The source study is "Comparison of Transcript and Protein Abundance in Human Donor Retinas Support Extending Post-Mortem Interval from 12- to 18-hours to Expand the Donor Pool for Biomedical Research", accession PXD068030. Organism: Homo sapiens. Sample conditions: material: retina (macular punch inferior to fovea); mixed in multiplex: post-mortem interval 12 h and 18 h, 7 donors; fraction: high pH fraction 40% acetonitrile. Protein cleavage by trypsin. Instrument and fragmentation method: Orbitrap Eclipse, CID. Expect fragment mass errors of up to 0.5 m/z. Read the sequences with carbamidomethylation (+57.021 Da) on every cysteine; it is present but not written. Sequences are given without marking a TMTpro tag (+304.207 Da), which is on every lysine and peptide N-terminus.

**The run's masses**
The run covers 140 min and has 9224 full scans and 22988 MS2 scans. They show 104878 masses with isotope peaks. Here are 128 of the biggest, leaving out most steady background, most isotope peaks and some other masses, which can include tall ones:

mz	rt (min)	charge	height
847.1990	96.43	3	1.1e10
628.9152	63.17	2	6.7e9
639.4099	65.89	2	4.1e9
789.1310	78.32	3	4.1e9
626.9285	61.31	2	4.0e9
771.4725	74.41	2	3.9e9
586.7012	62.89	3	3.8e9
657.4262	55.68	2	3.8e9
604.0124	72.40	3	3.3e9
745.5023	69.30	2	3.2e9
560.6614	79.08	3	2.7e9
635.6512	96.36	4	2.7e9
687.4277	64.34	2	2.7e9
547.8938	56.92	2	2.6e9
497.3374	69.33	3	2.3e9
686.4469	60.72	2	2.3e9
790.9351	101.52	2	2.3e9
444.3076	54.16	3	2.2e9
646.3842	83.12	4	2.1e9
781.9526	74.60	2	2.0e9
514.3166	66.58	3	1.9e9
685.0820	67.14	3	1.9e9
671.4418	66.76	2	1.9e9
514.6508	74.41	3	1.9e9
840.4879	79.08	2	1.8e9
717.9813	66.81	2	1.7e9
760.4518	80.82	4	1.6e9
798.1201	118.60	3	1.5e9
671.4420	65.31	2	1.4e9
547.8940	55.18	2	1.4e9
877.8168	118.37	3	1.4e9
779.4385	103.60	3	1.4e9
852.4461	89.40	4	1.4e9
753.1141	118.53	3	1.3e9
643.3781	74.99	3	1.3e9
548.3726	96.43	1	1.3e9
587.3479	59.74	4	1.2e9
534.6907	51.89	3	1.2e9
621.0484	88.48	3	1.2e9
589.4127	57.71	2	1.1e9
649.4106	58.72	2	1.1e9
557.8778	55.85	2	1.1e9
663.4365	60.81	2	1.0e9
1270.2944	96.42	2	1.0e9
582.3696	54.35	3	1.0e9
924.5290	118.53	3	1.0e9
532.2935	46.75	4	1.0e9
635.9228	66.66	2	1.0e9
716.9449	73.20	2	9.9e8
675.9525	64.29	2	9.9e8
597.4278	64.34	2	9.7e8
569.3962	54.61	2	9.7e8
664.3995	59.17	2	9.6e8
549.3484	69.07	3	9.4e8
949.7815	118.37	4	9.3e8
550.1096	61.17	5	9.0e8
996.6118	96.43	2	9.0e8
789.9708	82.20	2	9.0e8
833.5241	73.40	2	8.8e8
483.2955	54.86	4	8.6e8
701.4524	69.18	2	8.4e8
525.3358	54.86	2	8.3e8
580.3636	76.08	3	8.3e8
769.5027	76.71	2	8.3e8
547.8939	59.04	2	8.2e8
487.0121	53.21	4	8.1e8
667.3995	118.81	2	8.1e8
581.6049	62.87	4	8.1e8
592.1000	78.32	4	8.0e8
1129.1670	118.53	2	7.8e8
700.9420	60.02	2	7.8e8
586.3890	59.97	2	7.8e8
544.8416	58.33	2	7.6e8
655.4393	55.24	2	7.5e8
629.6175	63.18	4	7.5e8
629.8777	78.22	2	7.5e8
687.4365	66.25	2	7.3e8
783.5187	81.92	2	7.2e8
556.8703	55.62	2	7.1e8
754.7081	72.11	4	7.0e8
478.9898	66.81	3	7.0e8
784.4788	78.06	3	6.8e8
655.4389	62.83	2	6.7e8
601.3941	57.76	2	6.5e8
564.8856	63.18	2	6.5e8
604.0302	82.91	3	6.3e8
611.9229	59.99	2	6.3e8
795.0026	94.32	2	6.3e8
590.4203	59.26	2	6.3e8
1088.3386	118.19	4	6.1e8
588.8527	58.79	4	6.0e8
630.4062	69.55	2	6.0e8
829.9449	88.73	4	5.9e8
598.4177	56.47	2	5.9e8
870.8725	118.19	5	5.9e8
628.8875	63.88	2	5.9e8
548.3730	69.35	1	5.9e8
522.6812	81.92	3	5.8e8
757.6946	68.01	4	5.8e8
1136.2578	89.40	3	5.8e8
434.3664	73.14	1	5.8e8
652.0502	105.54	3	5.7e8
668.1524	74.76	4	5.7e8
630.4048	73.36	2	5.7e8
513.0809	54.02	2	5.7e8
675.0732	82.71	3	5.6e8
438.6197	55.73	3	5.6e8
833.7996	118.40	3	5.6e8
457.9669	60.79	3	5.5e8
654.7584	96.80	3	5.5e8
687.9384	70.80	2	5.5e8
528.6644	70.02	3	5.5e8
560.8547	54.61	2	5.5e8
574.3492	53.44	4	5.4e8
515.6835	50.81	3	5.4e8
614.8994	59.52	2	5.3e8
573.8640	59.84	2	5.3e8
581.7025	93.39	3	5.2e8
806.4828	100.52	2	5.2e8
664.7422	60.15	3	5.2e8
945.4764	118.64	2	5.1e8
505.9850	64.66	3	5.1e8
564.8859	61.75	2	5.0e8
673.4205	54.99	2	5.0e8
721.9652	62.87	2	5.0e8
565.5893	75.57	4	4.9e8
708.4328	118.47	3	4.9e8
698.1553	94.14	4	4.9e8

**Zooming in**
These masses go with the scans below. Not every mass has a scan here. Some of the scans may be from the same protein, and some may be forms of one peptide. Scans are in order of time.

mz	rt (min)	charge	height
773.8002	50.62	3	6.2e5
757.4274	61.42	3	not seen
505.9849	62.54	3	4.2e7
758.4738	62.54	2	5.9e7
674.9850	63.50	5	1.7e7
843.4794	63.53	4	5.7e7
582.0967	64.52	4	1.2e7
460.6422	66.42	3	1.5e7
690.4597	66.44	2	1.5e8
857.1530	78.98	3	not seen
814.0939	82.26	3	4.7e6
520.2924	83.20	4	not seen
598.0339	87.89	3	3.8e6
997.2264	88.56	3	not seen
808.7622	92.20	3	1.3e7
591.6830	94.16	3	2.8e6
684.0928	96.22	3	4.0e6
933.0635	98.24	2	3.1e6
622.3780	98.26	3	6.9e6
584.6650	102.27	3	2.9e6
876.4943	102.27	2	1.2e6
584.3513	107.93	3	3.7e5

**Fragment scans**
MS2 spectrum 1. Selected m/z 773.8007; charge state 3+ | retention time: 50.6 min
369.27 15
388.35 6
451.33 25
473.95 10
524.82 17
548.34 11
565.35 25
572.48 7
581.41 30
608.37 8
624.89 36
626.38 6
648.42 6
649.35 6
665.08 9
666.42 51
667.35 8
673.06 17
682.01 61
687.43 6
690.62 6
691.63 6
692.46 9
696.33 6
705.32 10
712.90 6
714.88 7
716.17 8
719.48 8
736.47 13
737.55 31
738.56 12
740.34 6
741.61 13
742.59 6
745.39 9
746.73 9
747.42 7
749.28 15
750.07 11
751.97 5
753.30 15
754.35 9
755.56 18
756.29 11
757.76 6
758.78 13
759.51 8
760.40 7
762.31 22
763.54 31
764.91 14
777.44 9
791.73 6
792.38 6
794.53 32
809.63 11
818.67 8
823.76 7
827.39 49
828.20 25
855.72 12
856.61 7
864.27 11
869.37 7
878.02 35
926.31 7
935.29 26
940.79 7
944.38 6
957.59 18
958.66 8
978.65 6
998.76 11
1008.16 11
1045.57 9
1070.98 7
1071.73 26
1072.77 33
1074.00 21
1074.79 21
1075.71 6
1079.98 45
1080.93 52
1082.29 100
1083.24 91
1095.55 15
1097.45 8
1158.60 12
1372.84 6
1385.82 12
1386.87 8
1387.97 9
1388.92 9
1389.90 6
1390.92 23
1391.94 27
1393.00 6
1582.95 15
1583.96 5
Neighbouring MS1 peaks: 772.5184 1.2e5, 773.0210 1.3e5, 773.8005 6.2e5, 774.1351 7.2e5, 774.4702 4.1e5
Matched peaks:
451.33,y(1)
565.35,y(2)
666.42,y(3)
794.53,y(4)
957.59,y(5)
1071.73,y(6)
1158.60,y(7)
1372.84,y(9)
1582.95,y(11)
737.55,b(1)
369.27,b(1)++
524.82,b(4)++
581.41,b(5)++
624.89,b(6)++
682.01,b(7)++
763.54,b(8)++
827.39,b(9)++
878.02,b(10)++
935.29,b(11)++
548.34,y(2)-NH3
648.42,y(3)-H2O
649.35,y(3)-NH3
777.44,y(4)-NH3
673.06,b(7)-H2O++
818.67,b(9)-H2O++
667.35,y(3) M+1
738.56,b(1) M+1
958.66,y(5) M+1
1583.96,y(11) M+1
Candidates:
  KPLTLSNYQTNK, probability 0.99
From: Cystatin-B (CSTB, P04080)

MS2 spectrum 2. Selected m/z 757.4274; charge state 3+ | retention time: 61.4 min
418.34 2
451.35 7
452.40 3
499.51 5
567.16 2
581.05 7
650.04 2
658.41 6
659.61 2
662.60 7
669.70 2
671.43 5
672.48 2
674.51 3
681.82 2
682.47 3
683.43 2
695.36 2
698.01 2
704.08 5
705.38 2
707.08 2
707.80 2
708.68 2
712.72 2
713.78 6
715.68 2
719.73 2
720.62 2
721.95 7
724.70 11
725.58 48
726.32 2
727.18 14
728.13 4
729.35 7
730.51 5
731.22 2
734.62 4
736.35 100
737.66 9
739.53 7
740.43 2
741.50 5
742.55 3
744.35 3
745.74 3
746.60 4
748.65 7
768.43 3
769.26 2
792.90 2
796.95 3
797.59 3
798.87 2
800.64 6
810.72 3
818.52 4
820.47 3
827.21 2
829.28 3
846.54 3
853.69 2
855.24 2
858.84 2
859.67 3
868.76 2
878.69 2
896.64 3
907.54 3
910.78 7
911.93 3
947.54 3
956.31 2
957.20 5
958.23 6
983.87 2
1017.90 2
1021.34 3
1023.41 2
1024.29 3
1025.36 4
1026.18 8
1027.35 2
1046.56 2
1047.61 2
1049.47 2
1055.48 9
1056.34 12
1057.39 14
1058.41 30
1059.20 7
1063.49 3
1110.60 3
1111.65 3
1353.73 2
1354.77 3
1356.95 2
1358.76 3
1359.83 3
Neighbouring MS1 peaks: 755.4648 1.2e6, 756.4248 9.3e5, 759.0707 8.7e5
Matched peaks:
451.35,y(1)
671.43,y(3)
818.52,y(4)
947.54,y(5)
1110.60,y(6)
737.66,b(1)
727.18,b(6)++
672.48,y(3) M+1
Candidates:
  KFLYYEM(ox)GYK, probability 0.90
From: Glycerol-3-phosphate dehydrogenase, mitochondrial (GPD2, P43304)

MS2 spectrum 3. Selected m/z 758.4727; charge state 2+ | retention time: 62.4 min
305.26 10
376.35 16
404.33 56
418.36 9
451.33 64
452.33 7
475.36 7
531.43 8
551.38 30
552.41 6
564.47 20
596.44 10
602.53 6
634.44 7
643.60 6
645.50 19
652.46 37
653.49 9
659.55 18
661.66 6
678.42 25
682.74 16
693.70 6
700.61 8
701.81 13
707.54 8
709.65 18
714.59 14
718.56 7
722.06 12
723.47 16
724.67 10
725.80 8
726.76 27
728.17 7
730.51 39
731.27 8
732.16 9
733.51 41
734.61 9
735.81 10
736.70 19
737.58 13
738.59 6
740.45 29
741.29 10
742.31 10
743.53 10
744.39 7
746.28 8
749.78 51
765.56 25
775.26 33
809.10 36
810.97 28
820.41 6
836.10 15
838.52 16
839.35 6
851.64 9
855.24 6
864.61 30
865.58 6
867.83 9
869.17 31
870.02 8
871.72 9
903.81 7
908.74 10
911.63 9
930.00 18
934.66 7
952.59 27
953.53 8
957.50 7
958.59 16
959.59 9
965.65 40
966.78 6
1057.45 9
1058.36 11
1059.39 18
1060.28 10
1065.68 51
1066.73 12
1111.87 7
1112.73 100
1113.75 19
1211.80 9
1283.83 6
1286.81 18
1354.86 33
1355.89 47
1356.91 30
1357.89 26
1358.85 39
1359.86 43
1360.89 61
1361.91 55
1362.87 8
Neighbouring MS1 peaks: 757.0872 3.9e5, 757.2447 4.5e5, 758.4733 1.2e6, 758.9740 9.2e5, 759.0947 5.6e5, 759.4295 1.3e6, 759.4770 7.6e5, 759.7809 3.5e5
Matched peaks:
451.33,y(1)
564.47,y(2)
678.42,y(3)
765.56,y(4)
864.61,y(5)
965.65,y(6)
1112.73,y(7)
404.33,b(1)
551.38,b(2)
652.46,b(3)
838.52,b(5)
952.59,b(6)
1065.68,b(7)
634.44,b(3)-H2O
733.51,b(4)-H2O
820.41,b(5)-H2O
934.66,b(6)-H2O
376.35,a(1)
749.78,p-H2O++
452.33,y(1) M+1
552.41,b(2) M+1
653.49,b(3) M+1
734.61,b(4)-H2O M+1
839.35,b(5) M+1
865.58,y(5) M+1
953.53,b(6) M+1
966.78,y(6) M+1
1066.73,b(7) M+1
1113.75,y(7) M+1
Candidates:
  VFTVSNIK, probability 0.99
From: Synaptic vesicle glycoprotein 2B (SV2B, Q7L1I2)

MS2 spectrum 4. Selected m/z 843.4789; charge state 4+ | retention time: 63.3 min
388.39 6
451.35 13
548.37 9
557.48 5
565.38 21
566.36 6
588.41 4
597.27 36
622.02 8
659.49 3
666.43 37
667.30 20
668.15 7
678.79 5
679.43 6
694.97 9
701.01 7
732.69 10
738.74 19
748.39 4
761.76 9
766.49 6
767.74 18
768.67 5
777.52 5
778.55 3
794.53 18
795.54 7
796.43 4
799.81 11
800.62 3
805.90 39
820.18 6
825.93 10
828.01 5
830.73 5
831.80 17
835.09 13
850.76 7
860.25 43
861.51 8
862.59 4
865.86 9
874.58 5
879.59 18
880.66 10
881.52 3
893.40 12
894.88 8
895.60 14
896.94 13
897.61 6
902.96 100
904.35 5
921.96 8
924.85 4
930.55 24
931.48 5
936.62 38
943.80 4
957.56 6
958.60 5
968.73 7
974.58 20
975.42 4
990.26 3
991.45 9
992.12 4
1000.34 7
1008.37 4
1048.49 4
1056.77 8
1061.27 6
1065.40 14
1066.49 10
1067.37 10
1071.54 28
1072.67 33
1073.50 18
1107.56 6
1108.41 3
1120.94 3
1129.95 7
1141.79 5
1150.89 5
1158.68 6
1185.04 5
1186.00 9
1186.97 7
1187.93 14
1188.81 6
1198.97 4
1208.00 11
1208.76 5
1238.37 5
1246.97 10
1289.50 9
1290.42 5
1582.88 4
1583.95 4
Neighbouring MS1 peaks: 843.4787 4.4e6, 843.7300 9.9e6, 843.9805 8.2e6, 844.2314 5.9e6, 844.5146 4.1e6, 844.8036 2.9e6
Compared with scan 1, the neutral mass is about 1051.51 Da heavier. The peaks in common include scan 1's y(1), y(2), y(3), y(4), y(5), y(6), y(7) and y(11). Moved by the same mass, divided by the ion's charge: scan 1's b(6)++ to 1150.89 (b(15)++ here), b(7)++ to 1208.00 (b(16)++ here), b(8)++ to 1289.50 (b(17)++ here).
Matched peaks:
451.35,y(1)
565.38,y(2)
666.43,y(3)
794.53,y(4)
957.56,y(5)
1071.54,y(6)
1158.68,y(7)
1582.88,y(11)
1065.40,y(13)++
1246.97,y(16)++
831.80,y(16)+++
679.43,b(3)
766.49,b(4)
879.59,b(5)
622.02,b(8)++
597.27,b(10)+++
738.74,b(14)+++
1150.89,b(15)++
767.74,b(15)+++
1208.00,b(16)++
805.90,b(16)+++
1289.50,b(17)++
860.25,b(17)+++
902.96,b(18)+++
936.62,b(19)+++
974.58,b(20)+++
548.37,y(2)-NH3
861.51,b(5)-H2O
566.36,y(2) M+1
667.30,y(3) M+1
795.54,y(4) M+1
880.66,b(5) M+1
1583.95,y(11) M+1
Candidates:
  VFQSLPHENKPLTLSNYQTNK, probability 0.99
From: Cystatin-B (CSTB, P04080)

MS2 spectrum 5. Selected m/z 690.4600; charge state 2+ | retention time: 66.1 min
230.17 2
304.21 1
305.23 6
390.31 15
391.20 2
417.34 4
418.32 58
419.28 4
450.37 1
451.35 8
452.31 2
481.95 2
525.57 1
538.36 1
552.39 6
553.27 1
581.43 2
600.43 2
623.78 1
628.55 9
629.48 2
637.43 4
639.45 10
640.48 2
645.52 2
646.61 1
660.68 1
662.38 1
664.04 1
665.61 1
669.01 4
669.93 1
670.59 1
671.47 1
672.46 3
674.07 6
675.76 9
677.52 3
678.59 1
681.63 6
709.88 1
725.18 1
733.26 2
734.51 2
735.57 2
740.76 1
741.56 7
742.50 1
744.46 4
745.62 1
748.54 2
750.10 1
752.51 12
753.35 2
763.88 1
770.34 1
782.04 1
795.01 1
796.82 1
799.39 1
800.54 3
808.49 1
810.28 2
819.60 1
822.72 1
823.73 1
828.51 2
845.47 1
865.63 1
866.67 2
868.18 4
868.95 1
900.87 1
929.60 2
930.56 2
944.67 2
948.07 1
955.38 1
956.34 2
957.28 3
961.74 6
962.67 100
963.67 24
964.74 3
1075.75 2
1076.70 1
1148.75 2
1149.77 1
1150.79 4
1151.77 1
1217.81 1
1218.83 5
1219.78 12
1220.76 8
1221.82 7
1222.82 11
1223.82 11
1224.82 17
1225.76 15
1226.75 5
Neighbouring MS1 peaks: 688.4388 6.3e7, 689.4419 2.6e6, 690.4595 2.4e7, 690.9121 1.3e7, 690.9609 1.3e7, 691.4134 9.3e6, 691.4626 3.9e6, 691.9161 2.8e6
Matched peaks:
451.35,y(1)
552.39,y(2)
639.45,y(3)
752.51,y(4)
962.67,y(6)
418.32,b(1)
628.55,b(3)
741.56,b(4)
828.51,b(5)
734.51,y(4)-H2O
735.57,y(4)-NH3
390.31,a(1)
800.54,a(5)
681.63,p-H2O++
419.28,b(1) M+1
452.31,y(1) M+1
553.27,y(2) M+1
629.48,b(3) M+1
640.48,y(3) M+1
742.50,b(4) M+1
753.35,y(4) M+1
963.67,y(6) M+1
Candidates:
  LPILSTK, probability 0.99
From: Isoform 3 of Microtubule-associated protein 4 (MAP4, P27816-3)

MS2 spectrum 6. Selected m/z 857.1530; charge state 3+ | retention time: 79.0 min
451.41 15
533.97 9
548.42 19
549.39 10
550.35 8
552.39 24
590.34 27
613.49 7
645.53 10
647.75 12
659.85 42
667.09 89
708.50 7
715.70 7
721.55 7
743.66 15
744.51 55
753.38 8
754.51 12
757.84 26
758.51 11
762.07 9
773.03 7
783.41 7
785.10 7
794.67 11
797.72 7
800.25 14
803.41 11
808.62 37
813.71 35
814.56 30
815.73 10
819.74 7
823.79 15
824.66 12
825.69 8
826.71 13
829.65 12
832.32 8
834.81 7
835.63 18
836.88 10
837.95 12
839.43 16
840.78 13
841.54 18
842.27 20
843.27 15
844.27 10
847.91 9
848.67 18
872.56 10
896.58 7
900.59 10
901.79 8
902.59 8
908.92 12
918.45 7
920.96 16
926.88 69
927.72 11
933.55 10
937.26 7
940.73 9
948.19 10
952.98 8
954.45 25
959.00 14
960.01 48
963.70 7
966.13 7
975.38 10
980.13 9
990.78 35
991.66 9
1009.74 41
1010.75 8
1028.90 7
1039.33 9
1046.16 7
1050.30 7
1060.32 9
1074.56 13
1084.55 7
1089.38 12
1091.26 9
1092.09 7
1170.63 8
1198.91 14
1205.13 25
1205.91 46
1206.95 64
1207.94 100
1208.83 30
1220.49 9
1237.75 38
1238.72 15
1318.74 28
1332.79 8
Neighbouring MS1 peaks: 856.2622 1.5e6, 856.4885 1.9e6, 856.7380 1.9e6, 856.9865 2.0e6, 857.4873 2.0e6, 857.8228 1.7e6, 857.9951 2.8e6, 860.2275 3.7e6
Matched peaks:
451.41,y(1)
552.39,y(2)
754.51,y(4)
841.54,y(5)
954.45,y(6)
1237.75,y(8)
835.63,y(9)++
990.78,y(11)++
590.34,b(3)
753.38,b(4)
1332.79,b(6)
667.09,b(6)++
715.70,b(7)++
808.62,b(8)++
1009.74,b(12)++
1060.32,b(13)++
908.92,y(10)++ or b(10)++
1238.72,y(8) M+1
Candidates:
  GLDYFKPWLSSDTK, probability 0.99
From: Cytoplasmic dynein 2 heavy chain 1 (DYNC2H1, Q8NCM8)

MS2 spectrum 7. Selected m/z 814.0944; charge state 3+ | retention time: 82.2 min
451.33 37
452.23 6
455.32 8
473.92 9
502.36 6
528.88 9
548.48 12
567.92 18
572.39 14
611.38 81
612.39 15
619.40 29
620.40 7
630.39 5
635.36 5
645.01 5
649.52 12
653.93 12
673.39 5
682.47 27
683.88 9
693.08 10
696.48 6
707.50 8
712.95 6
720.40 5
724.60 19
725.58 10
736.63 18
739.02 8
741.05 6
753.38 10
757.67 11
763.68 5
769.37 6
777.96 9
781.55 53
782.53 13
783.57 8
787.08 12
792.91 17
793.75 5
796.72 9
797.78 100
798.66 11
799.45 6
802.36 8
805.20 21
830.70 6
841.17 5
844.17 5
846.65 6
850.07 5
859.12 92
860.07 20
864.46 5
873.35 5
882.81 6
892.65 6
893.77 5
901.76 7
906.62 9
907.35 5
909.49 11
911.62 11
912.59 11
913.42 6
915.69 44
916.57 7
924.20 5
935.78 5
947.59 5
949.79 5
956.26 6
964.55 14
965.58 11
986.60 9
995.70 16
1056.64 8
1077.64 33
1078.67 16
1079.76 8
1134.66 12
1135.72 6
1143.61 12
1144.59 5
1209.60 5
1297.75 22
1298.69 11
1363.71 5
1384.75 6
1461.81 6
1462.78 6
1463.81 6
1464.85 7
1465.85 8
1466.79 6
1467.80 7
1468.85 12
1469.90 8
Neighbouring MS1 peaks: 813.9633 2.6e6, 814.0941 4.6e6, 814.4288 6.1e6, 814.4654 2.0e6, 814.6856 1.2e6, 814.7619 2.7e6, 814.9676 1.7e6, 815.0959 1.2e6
Matched peaks:
451.33,y(1)
611.38,y(2)
724.60,y(3)
781.55,y(4)
909.49,y(5)
455.32,y(5)++
1056.64,y(6)
528.88,y(6)++
1143.61,y(7)
572.39,y(7)++
653.93,y(8)++
1363.71,y(9)
682.47,y(9)++
739.02,y(10)++
911.62,y(13)++
548.48,b(2)
619.40,b(3)
964.55,b(6)
1077.64,b(7)
1134.66,b(8)
567.92,b(8)++
1297.75,b(9)
649.52,b(9)++
1384.75,b(10)
693.08,b(10)++
859.12,b(13)++
915.69,b(14)++
995.70,b(15)++
683.88,b(10)-H2O++
906.62,b(14)-H2O++
986.60,b(15)-H2O++
452.23,y(1) M+1
612.39,y(2) M+1
620.40,b(3) M+1
725.58,y(3) M+1
782.53,y(4) M+1
965.58,b(6) M+1
1078.67,b(7) M+1
1135.72,b(8) M+1
1144.59,y(7) M+1
1298.69,b(9) M+1
Candidates:
  GWAPTFLGYSM(ox)QGLCK, probability 0.99
From: Isoform B of Solute carrier family 25 member 3 (SLC25A3, Q00325-2) (or a close relative)

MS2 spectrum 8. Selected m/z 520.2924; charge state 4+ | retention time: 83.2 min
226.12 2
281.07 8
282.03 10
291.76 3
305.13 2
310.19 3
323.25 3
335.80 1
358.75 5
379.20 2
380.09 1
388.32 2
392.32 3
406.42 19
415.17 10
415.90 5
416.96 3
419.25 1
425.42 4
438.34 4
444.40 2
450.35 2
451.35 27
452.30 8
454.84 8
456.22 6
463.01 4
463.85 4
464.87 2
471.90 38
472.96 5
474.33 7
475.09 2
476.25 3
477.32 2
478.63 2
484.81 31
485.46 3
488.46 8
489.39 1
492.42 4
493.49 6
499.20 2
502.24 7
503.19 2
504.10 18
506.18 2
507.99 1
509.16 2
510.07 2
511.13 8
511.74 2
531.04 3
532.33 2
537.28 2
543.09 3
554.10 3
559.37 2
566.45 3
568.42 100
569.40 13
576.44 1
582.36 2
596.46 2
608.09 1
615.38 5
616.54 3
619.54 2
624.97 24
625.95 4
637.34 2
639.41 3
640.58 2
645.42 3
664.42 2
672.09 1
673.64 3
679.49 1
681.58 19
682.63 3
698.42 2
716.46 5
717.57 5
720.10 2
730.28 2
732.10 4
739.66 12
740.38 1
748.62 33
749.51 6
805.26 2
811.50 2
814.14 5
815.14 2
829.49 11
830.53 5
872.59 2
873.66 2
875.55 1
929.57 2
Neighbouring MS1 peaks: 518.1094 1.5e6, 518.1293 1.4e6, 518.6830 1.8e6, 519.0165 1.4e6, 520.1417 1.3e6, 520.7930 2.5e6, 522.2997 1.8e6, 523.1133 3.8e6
Matched peaks:
451.35,y(1)
582.36,y(2)
639.41,y(3)
568.42,y(7)++
624.97,y(8)++
681.58,y(9)++
732.10,y(10)++
488.46,y(10)+++
615.38,b(2)
716.46,b(3)
829.49,b(4)
415.17,b(4)++
471.90,b(5)++
748.62,b(10)++
698.42,b(3)-H2O
739.66,b(10)-H2O++
616.54,b(2) M+1
830.53,b(4) M+1
Candidates:
  FYTLIPHDFGMK with an M+1 precursor, probability 0.99
From: Poly [ADP-ribose] polymerase 1 (PARP1, P09874)

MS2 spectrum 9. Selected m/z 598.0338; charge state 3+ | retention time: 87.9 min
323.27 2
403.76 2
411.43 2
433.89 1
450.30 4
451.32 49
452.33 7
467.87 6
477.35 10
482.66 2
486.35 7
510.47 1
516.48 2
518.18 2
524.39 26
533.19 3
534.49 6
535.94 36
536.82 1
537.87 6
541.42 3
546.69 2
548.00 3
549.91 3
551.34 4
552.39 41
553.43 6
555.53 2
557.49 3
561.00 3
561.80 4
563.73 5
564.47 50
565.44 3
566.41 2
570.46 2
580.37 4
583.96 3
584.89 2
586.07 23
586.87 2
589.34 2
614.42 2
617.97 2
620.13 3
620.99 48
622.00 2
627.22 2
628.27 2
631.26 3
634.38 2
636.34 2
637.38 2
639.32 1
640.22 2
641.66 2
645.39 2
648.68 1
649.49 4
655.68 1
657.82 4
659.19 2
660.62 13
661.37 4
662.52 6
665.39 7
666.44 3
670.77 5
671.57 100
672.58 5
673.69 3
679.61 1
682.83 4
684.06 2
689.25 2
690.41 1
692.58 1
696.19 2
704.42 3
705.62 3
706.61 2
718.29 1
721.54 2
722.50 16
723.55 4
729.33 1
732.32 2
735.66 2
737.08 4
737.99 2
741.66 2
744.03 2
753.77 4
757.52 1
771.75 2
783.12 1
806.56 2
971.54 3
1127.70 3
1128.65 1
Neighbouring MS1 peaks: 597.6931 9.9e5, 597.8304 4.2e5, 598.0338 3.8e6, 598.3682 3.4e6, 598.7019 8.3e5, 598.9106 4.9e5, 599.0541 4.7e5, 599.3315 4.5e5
Matched peaks:
451.32,y(1)
552.39,y(2)
665.39,y(3)
722.50,y(4)
411.43,y(5)++
971.54,b(6)
535.94,b(7)++
1127.70,b(8)
620.99,b(9)++
671.57,b(10)++
704.42,y(4)-H2O
477.35,b(6)-H2O++
452.33,y(1) M+1
553.43,y(2) M+1
723.55,y(4) M+1
1128.65,b(8) M+1
Candidates:
  TIFASFVGITK, probability 0.99
From: Synaptic vesicle glycoprotein 2B (SV2B, Q7L1I2)

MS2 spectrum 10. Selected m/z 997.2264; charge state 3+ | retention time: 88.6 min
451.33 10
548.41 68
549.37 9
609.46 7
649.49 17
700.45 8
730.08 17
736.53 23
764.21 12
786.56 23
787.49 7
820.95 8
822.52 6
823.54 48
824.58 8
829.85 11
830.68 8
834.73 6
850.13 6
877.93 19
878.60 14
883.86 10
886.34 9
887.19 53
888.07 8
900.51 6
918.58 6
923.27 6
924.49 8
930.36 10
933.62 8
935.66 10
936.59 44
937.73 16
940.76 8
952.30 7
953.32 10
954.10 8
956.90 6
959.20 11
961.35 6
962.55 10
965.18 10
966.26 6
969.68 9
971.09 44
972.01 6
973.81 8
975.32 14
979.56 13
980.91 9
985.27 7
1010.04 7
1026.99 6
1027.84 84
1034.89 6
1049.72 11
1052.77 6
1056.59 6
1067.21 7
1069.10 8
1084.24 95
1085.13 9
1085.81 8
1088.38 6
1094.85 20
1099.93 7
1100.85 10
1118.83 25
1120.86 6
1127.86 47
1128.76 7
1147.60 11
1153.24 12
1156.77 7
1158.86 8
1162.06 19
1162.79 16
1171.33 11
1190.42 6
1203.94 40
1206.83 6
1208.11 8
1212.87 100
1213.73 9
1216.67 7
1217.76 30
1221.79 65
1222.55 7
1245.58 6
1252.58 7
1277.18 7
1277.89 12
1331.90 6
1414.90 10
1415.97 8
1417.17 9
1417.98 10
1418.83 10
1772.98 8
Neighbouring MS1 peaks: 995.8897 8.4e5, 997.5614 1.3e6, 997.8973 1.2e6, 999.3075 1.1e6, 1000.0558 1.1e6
Matched peaks:
451.33,y(1)
548.41,y(2)
649.49,y(3)
736.53,y(4)
823.54,y(5)
936.59,y(6)
1049.72,y(7)
1120.86,y(8)
1217.76,y(9)
609.46,y(9)++
1331.90,y(10)
1147.60,b(7)
730.08,b(10)++
786.56,b(11)++
829.85,b(12)++
1772.98,b(13)
887.19,b(13)++
935.66,b(14)++
971.09,b(15)++
1027.84,b(16)++
1084.24,b(17)++
1127.86,b(18)++
1171.33,b(19)++
1221.79,b(20)++
820.95,b(12)-H2O++
1118.83,b(18)-H2O++
1212.87,b(20)-H2O++ or y(20)++
549.37,y(2) M+1
824.58,y(5) M+1
937.73,y(6) M+1
Candidates:
  FLHMLSNPVDLSNPAIISSTPK, probability 0.99
From: Ral GTPase-activating protein subunit beta (RALGAPB, Q86X10)

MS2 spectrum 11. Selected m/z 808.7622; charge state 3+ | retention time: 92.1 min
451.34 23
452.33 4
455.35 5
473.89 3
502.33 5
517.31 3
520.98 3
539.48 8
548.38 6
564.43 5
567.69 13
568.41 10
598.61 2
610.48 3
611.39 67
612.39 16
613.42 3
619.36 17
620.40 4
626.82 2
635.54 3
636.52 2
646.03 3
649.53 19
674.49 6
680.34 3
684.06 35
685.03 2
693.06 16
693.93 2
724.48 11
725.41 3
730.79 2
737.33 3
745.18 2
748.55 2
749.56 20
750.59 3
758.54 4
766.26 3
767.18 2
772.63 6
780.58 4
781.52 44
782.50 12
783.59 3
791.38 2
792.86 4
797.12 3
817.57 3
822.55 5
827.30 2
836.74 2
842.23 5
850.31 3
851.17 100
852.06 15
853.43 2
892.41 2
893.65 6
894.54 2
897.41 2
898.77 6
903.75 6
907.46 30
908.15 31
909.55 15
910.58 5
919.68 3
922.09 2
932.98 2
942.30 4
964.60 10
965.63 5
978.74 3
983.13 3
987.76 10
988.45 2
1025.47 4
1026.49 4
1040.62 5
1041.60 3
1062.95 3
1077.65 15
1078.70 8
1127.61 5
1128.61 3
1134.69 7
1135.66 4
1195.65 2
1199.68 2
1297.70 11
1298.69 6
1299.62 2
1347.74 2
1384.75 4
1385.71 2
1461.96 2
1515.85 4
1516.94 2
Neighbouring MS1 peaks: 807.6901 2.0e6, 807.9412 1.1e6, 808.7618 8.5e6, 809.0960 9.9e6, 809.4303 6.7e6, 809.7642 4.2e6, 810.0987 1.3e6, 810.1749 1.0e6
Relative to scan 7, this peptide measures about 16.00 Da lighter. Recurring here: that scan's b(9)++, b(10), b(10)++, y(1), y(2), y(3), y(4) and y(5). Shifted by that mass, divided by the ion's charge: scan 7's b(13)++ to 851.17, b(14)++ to 907.46, b(15)++ to 987.76, y(6) to 1040.62, y(7) to 1127.61.
Matched peaks:
451.34,y(1)
611.39,y(2)
724.48,y(3)
781.52,y(4)
909.55,y(5)
1040.62,y(6)
1127.61,y(7)
646.03,y(8)++
1347.74,y(9)
674.49,y(9)++
548.38,b(2)
619.36,b(3)
817.57,b(5)
964.60,b(6)
1077.65,b(7)
539.48,b(7)++
1134.69,b(8)
567.69,b(8)++
1297.70,b(9)
649.53,b(9)++
1384.75,b(10)
693.06,b(10)++
1515.85,b(11)
851.17,b(13)++
907.46,b(14)++
987.76,b(15)++
684.06,b(10)-H2O++
749.56,b(11)-H2O++
452.33,y(1) M+1
612.39,y(2) M+1
620.40,b(3) M+1
725.41,y(3) M+1
782.50,y(4) M+1
910.58,y(5) M+1
965.63,b(6) M+1
1041.60,y(6) M+1
1078.70,b(7) M+1
1128.61,y(7) M+1
1135.66,b(8) M+1
1298.69,b(9) M+1
1385.71,b(10) M+1
1516.94,b(11) M+1
Candidates:
  GWAPTFLGYSMQGLCK, probability 0.99
From: Isoform B of Solute carrier family 25 member 3 (SLC25A3, Q00325-2) (or a close relative)

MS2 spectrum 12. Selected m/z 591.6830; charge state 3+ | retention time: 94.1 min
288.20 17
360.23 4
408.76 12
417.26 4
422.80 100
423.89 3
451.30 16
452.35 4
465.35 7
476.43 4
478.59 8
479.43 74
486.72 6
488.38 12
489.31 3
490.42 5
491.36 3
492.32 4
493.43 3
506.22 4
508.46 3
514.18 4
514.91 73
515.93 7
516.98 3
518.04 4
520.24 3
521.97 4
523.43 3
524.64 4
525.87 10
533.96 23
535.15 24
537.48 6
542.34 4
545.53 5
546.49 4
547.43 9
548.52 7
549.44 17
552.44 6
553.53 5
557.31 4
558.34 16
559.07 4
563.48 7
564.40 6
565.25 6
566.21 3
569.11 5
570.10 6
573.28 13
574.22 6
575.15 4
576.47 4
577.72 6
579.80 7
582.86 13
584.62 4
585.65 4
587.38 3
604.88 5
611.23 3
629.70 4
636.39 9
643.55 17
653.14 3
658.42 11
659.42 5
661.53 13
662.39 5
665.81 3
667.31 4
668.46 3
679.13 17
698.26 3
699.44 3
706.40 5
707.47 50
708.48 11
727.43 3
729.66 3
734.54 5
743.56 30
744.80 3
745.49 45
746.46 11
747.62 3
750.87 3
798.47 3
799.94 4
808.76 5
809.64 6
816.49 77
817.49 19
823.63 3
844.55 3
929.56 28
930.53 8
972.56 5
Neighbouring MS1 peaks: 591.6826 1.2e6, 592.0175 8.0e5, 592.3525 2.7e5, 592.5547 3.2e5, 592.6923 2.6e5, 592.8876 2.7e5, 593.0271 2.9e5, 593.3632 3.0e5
Matched peaks:
288.20,y(2)
417.26,y(3)
488.38,y(4)
587.38,y(5)
658.42,y(6)
745.49,y(7)
816.49,y(8)
408.76,y(8)++
929.56,y(9)
533.96,y(10)++
523.43,b(2)
636.39,b(3)
707.47,b(4)
844.55,b(5)
422.80,b(5)++
479.43,b(6)++
514.91,b(7)++
558.34,b(8)++
643.55,b(10)++
679.13,b(11)++
743.56,b(12)++
549.44,b(8)-H2O++
489.31,y(4) M+1
659.42,y(6) M+1
708.48,b(4) M+1
746.46,y(7) M+1
817.49,y(8) M+1
930.53,y(9) M+1
Candidates:
  AFLAHLASAVAELR, probability 0.99
From: Retinitis pigmentosa 1-like 1 protein (RP1L1, Q8IWN7)

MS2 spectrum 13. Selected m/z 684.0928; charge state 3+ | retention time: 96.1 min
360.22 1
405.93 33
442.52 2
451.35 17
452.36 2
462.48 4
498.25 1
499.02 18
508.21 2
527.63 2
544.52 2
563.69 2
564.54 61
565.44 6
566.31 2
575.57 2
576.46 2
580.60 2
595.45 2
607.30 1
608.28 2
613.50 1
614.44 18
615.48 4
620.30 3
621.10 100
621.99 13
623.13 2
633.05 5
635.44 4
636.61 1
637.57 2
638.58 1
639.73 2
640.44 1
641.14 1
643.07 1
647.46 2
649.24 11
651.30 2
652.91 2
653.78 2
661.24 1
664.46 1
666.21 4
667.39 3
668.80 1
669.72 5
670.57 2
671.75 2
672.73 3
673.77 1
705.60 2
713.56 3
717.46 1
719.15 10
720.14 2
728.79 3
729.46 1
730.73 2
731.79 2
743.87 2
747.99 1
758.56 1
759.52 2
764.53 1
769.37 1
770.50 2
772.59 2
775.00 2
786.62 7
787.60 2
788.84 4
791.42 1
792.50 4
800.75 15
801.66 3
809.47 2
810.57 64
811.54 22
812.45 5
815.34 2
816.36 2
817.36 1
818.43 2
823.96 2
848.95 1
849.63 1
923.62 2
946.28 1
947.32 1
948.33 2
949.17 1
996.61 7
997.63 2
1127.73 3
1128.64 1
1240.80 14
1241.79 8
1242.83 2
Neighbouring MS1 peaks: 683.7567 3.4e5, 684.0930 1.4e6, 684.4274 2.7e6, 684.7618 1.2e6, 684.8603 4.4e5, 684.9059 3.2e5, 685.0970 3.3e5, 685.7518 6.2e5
Matched peaks:
451.35,y(1)
614.44,y(2)
713.56,y(3)
810.57,y(4)
405.93,y(4)++
923.62,y(5)
462.48,y(5)++
633.05,y(8)++
786.62,b(5)
442.52,b(6)++
996.61,b(7)
499.02,b(7)++
1127.73,b(8)
564.54,b(8)++
1240.80,b(9)
621.10,b(9)++
719.15,b(11)++
800.75,b(12)++
792.50,y(4)-H2O
452.36,y(1) M+1
615.48,y(2) M+1
787.60,b(5) M+1
811.54,y(4) M+1
997.63,b(7) M+1
1128.64,b(8) M+1
1241.79,b(9) M+1
Candidates:
  LSAPLPIMLPVYK, probability 0.99
From: Glycerol-3-phosphate dehydrogenase, mitochondrial (GPD2, P43304)

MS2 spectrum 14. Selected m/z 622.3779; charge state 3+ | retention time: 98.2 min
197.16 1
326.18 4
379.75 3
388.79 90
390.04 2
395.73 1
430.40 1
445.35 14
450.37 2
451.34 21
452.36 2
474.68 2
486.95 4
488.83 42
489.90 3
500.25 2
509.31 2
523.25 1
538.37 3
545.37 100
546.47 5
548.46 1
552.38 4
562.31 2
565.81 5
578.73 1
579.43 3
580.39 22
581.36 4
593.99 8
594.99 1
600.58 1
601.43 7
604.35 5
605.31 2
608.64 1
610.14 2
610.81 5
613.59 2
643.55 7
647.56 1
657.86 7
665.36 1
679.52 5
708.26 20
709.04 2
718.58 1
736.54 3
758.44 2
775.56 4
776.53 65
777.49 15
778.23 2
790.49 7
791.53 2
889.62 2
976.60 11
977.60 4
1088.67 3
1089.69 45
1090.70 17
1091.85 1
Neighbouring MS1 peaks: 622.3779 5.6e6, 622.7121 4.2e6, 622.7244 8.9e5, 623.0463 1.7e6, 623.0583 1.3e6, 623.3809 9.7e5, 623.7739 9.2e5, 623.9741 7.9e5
Matched peaks:
451.34,y(1)
580.39,y(2)
679.52,y(3)
776.53,y(4)
388.79,y(4)++
889.62,y(5)
445.35,y(5)++
538.37,y(6)++
604.35,b(3)
790.49,b(4)
976.60,b(5)
488.83,b(5)++
1089.69,b(6)
545.37,b(6)++
593.99,b(7)++
643.55,b(8)++
708.26,b(9)++
758.44,y(4)-H2O
452.36,y(1) M+1
581.36,y(2) M+1
605.31,b(3) M+1
777.49,y(4) M+1
791.53,b(4) M+1
977.60,b(5) M+1
1090.70,b(6) M+1
Candidates:
  SVLWWLPVEK, probability 0.99
From: Inactive C-alpha-formylglycine-generating enzyme 2 (SUMF2, Q8NBJ7)

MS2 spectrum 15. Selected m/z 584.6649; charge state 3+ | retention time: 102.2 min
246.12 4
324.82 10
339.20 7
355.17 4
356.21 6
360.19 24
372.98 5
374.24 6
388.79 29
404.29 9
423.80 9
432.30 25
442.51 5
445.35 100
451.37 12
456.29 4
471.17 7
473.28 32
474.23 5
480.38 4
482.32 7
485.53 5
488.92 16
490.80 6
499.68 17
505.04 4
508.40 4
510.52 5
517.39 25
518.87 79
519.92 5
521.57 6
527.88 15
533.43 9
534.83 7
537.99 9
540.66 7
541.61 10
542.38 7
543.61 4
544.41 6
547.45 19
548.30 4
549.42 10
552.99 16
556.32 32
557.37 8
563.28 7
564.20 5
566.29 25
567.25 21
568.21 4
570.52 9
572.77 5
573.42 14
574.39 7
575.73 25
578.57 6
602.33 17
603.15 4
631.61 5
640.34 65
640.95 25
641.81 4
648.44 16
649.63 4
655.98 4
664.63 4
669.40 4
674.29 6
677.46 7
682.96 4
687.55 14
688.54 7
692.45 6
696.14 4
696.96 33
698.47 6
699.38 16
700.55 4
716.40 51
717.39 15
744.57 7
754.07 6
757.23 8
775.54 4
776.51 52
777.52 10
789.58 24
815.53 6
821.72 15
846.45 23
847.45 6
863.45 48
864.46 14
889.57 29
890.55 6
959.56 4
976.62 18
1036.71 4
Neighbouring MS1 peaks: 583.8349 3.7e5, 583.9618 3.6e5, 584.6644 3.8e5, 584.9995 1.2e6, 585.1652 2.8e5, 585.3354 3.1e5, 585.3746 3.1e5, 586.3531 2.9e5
Matched peaks:
246.12,y(2)
360.19,y(3)
473.28,y(4)
602.33,y(5)
716.40,y(6)
863.45,y(7)
432.30,y(7)++
976.62,y(8)
488.92,y(8)++
552.99,y(9)++
404.29,b(1)
517.39,b(2)
648.44,b(3)
776.51,b(4)
889.57,b(5)
445.35,b(5)++
1036.71,b(6)
518.87,b(6)++
575.73,b(7)++
640.34,b(8)++
696.96,b(9)++
789.58,b(11)++
456.29,y(4)-NH3
699.38,y(6)-NH3
846.45,y(7)-NH3
474.23,y(4) M+1
603.15,y(5) M+1
649.63,b(3) M+1
700.55,y(6)-NH3 M+1
717.39,y(6) M+1
777.52,b(4) M+1
847.45,y(7)-NH3 M+1
864.46,y(7) M+1
890.55,b(5) M+1
Candidates:
  VLMQLFNEINAR, probability 0.99
From: Plasma membrane calcium-transporting ATPase 1 (ATP2B1, P20020)

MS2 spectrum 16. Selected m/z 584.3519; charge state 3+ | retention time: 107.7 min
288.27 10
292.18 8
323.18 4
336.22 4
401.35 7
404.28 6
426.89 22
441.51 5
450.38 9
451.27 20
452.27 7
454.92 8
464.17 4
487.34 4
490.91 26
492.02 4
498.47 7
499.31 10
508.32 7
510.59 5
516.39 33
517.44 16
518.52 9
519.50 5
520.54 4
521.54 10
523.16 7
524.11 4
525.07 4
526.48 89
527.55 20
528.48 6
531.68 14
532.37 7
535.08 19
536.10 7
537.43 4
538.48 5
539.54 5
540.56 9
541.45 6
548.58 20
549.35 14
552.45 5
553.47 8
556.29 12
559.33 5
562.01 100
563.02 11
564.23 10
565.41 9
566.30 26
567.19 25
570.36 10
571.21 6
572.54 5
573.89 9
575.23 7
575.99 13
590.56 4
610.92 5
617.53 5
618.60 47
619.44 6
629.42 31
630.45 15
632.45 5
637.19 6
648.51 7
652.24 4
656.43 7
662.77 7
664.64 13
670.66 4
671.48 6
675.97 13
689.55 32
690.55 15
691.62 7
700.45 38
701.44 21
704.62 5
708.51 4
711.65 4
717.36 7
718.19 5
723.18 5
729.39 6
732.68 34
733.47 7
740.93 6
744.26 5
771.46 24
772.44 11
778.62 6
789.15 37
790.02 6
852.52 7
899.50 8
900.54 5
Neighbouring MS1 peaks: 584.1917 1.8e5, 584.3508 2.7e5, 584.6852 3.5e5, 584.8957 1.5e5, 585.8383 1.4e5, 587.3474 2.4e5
Matched peaks:
288.27,y(2)
401.35,y(3)
516.39,y(4)
629.42,y(5)
700.45,y(6)
771.46,y(7)
899.50,y(8)
450.38,y(8)++
531.68,y(9)++
404.28,b(1)
689.55,b(4)
852.52,b(5)
490.91,b(6)++
526.48,b(7)++
562.01,b(8)++
618.60,b(9)++
675.97,b(10)++
732.68,b(11)++
789.15,b(12)++
499.31,y(4)-NH3
671.48,b(4)-H2O
630.45,y(5) M+1
690.55,b(4) M+1
701.44,y(6) M+1
772.44,y(7) M+1
900.54,y(8) M+1
Candidates:
  VVSVYQAALDLLR, probability 0.99
From: Ras-associating and dilute domain-containing protein (RADIL, Q96JH8)

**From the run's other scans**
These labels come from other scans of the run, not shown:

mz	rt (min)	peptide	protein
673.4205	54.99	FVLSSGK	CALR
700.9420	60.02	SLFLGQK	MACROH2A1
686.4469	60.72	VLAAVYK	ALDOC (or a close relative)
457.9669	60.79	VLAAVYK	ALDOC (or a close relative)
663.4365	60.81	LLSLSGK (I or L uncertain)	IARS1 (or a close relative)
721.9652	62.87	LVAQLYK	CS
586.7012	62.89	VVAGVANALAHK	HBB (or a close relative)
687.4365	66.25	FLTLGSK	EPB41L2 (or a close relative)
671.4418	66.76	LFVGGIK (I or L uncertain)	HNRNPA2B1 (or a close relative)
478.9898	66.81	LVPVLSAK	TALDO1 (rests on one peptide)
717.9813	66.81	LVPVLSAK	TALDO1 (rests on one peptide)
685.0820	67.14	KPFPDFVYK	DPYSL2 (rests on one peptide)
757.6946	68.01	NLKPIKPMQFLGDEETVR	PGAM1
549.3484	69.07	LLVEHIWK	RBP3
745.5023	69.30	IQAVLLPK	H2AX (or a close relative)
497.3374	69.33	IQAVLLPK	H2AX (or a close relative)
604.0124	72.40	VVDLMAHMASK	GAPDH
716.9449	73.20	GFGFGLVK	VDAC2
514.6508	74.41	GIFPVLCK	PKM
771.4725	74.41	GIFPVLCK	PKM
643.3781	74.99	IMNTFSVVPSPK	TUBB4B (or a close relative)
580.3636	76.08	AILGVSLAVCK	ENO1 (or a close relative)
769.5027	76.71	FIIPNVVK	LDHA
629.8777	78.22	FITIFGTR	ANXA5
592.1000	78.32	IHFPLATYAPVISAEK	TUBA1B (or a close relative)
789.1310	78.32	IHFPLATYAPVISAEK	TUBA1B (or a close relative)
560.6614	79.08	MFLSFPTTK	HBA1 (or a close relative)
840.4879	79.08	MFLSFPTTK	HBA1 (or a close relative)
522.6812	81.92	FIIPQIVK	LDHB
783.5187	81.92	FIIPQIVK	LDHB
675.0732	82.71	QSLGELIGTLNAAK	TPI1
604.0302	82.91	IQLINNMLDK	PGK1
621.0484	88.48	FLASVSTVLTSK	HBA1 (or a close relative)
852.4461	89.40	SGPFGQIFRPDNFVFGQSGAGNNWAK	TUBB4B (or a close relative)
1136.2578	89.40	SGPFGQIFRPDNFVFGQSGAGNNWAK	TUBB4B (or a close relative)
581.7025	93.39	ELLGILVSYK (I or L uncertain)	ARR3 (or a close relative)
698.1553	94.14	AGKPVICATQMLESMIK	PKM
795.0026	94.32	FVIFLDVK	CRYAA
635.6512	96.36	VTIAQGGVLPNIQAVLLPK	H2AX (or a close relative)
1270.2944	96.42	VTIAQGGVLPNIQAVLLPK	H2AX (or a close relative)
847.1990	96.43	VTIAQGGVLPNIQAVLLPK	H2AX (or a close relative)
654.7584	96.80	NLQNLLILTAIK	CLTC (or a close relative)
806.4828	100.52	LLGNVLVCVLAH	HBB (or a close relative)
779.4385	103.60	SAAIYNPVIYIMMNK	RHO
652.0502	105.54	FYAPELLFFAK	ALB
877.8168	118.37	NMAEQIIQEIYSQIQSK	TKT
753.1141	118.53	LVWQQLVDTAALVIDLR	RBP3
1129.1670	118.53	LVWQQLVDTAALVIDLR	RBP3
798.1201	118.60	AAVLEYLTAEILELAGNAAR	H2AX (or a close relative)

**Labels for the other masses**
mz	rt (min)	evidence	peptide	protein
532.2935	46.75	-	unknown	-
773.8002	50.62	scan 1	KPLTLSNYQTNK	CSTB
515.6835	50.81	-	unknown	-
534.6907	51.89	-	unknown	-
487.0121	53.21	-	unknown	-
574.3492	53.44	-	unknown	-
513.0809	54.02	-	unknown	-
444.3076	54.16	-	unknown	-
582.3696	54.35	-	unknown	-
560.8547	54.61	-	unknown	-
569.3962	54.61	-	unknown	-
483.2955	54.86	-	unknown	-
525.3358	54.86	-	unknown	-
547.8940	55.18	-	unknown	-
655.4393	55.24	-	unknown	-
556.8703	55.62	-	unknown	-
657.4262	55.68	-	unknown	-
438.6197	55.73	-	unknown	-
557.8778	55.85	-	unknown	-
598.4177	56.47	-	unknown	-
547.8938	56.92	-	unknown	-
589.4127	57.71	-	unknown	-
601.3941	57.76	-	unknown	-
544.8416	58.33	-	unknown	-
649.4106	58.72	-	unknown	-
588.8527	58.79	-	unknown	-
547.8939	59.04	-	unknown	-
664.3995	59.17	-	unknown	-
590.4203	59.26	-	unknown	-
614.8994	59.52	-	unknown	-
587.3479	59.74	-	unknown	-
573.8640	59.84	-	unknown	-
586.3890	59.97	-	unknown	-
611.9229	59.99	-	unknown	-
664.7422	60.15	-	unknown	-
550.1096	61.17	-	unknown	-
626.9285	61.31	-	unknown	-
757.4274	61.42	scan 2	KFLYYEM(ox)GYK	GPD2
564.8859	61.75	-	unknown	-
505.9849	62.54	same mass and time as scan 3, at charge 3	VFTVSNIK	SV2B
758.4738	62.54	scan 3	VFTVSNIK	SV2B
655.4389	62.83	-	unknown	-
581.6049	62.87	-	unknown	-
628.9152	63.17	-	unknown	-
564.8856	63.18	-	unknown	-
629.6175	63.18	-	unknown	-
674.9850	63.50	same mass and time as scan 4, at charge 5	VFQSLPHENKPLTLSNYQTNK	CSTB
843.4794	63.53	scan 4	VFQSLPHENKPLTLSNYQTNK	CSTB
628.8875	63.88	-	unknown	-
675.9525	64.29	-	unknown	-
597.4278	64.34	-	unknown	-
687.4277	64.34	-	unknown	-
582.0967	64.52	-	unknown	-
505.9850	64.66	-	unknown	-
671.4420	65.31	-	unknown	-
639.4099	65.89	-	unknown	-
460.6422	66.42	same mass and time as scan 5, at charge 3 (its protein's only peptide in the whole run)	LPILSTK	MAP4 (rests on one peptide)
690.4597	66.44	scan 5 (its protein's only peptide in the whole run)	LPILSTK	MAP4 (rests on one peptide)
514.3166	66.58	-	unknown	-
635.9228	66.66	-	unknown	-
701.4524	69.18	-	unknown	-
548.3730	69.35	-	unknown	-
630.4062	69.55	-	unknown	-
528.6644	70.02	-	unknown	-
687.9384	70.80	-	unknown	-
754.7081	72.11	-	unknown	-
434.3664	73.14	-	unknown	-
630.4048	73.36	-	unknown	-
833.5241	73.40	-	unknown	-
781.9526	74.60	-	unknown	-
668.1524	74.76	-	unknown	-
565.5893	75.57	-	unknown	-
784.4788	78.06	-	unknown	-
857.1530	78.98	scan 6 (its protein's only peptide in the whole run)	GLDYFKPWLSSDTK	DYNC2H1 (rests on one peptide)
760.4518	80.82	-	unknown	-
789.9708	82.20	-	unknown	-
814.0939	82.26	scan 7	GWAPTFLGYSM(ox)QGLCK	SLC25A3 (or a close relative)
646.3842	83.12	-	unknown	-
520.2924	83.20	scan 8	FYTLIPHDFGMK with an M+1 precursor	PARP1
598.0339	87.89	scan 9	TIFASFVGITK	SV2B
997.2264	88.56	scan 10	FLHMLSNPVDLSNPAIISSTPK	RALGAPB
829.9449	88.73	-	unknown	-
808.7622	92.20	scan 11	GWAPTFLGYSMQGLCK	SLC25A3 (or a close relative)
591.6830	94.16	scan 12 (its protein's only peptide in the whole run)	AFLAHLASAVAELR	RP1L1 (rests on one peptide)
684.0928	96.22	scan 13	LSAPLPIMLPVYK	GPD2
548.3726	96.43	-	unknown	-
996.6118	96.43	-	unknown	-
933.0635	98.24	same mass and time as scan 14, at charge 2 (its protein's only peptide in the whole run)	SVLWWLPVEK	SUMF2 (rests on one peptide)
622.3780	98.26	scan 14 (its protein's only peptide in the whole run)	SVLWWLPVEK	SUMF2 (rests on one peptide)
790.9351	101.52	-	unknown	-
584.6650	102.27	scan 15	VLMQLFNEINAR	ATP2B1
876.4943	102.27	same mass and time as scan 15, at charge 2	VLMQLFNEINAR	ATP2B1
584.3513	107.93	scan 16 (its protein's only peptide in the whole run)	VVSVYQAALDLLR	RADIL (rests on one peptide)
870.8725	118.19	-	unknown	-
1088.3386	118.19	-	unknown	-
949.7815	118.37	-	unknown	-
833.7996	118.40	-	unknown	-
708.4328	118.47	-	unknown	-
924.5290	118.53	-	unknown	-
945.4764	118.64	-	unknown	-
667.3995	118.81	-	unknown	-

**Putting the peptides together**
- Scans 1 and 4: 2 peptides of Cystatin-B (CSTB, P04080). These scans cover residues 69-89 of its 98 residues.
- Scans 2 and 13: 2 peptides of Glycerol-3-phosphate dehydrogenase, mitochondrial (GPD2, P43304). These scans cover residues 154-166 and 597-606 of its 727 residues.
- Scans 3 and 9: 2 peptides of Synaptic vesicle glycoprotein 2B (SV2B, Q7L1I2). These scans cover residues 334-341 and 643-653 of its 683 residues.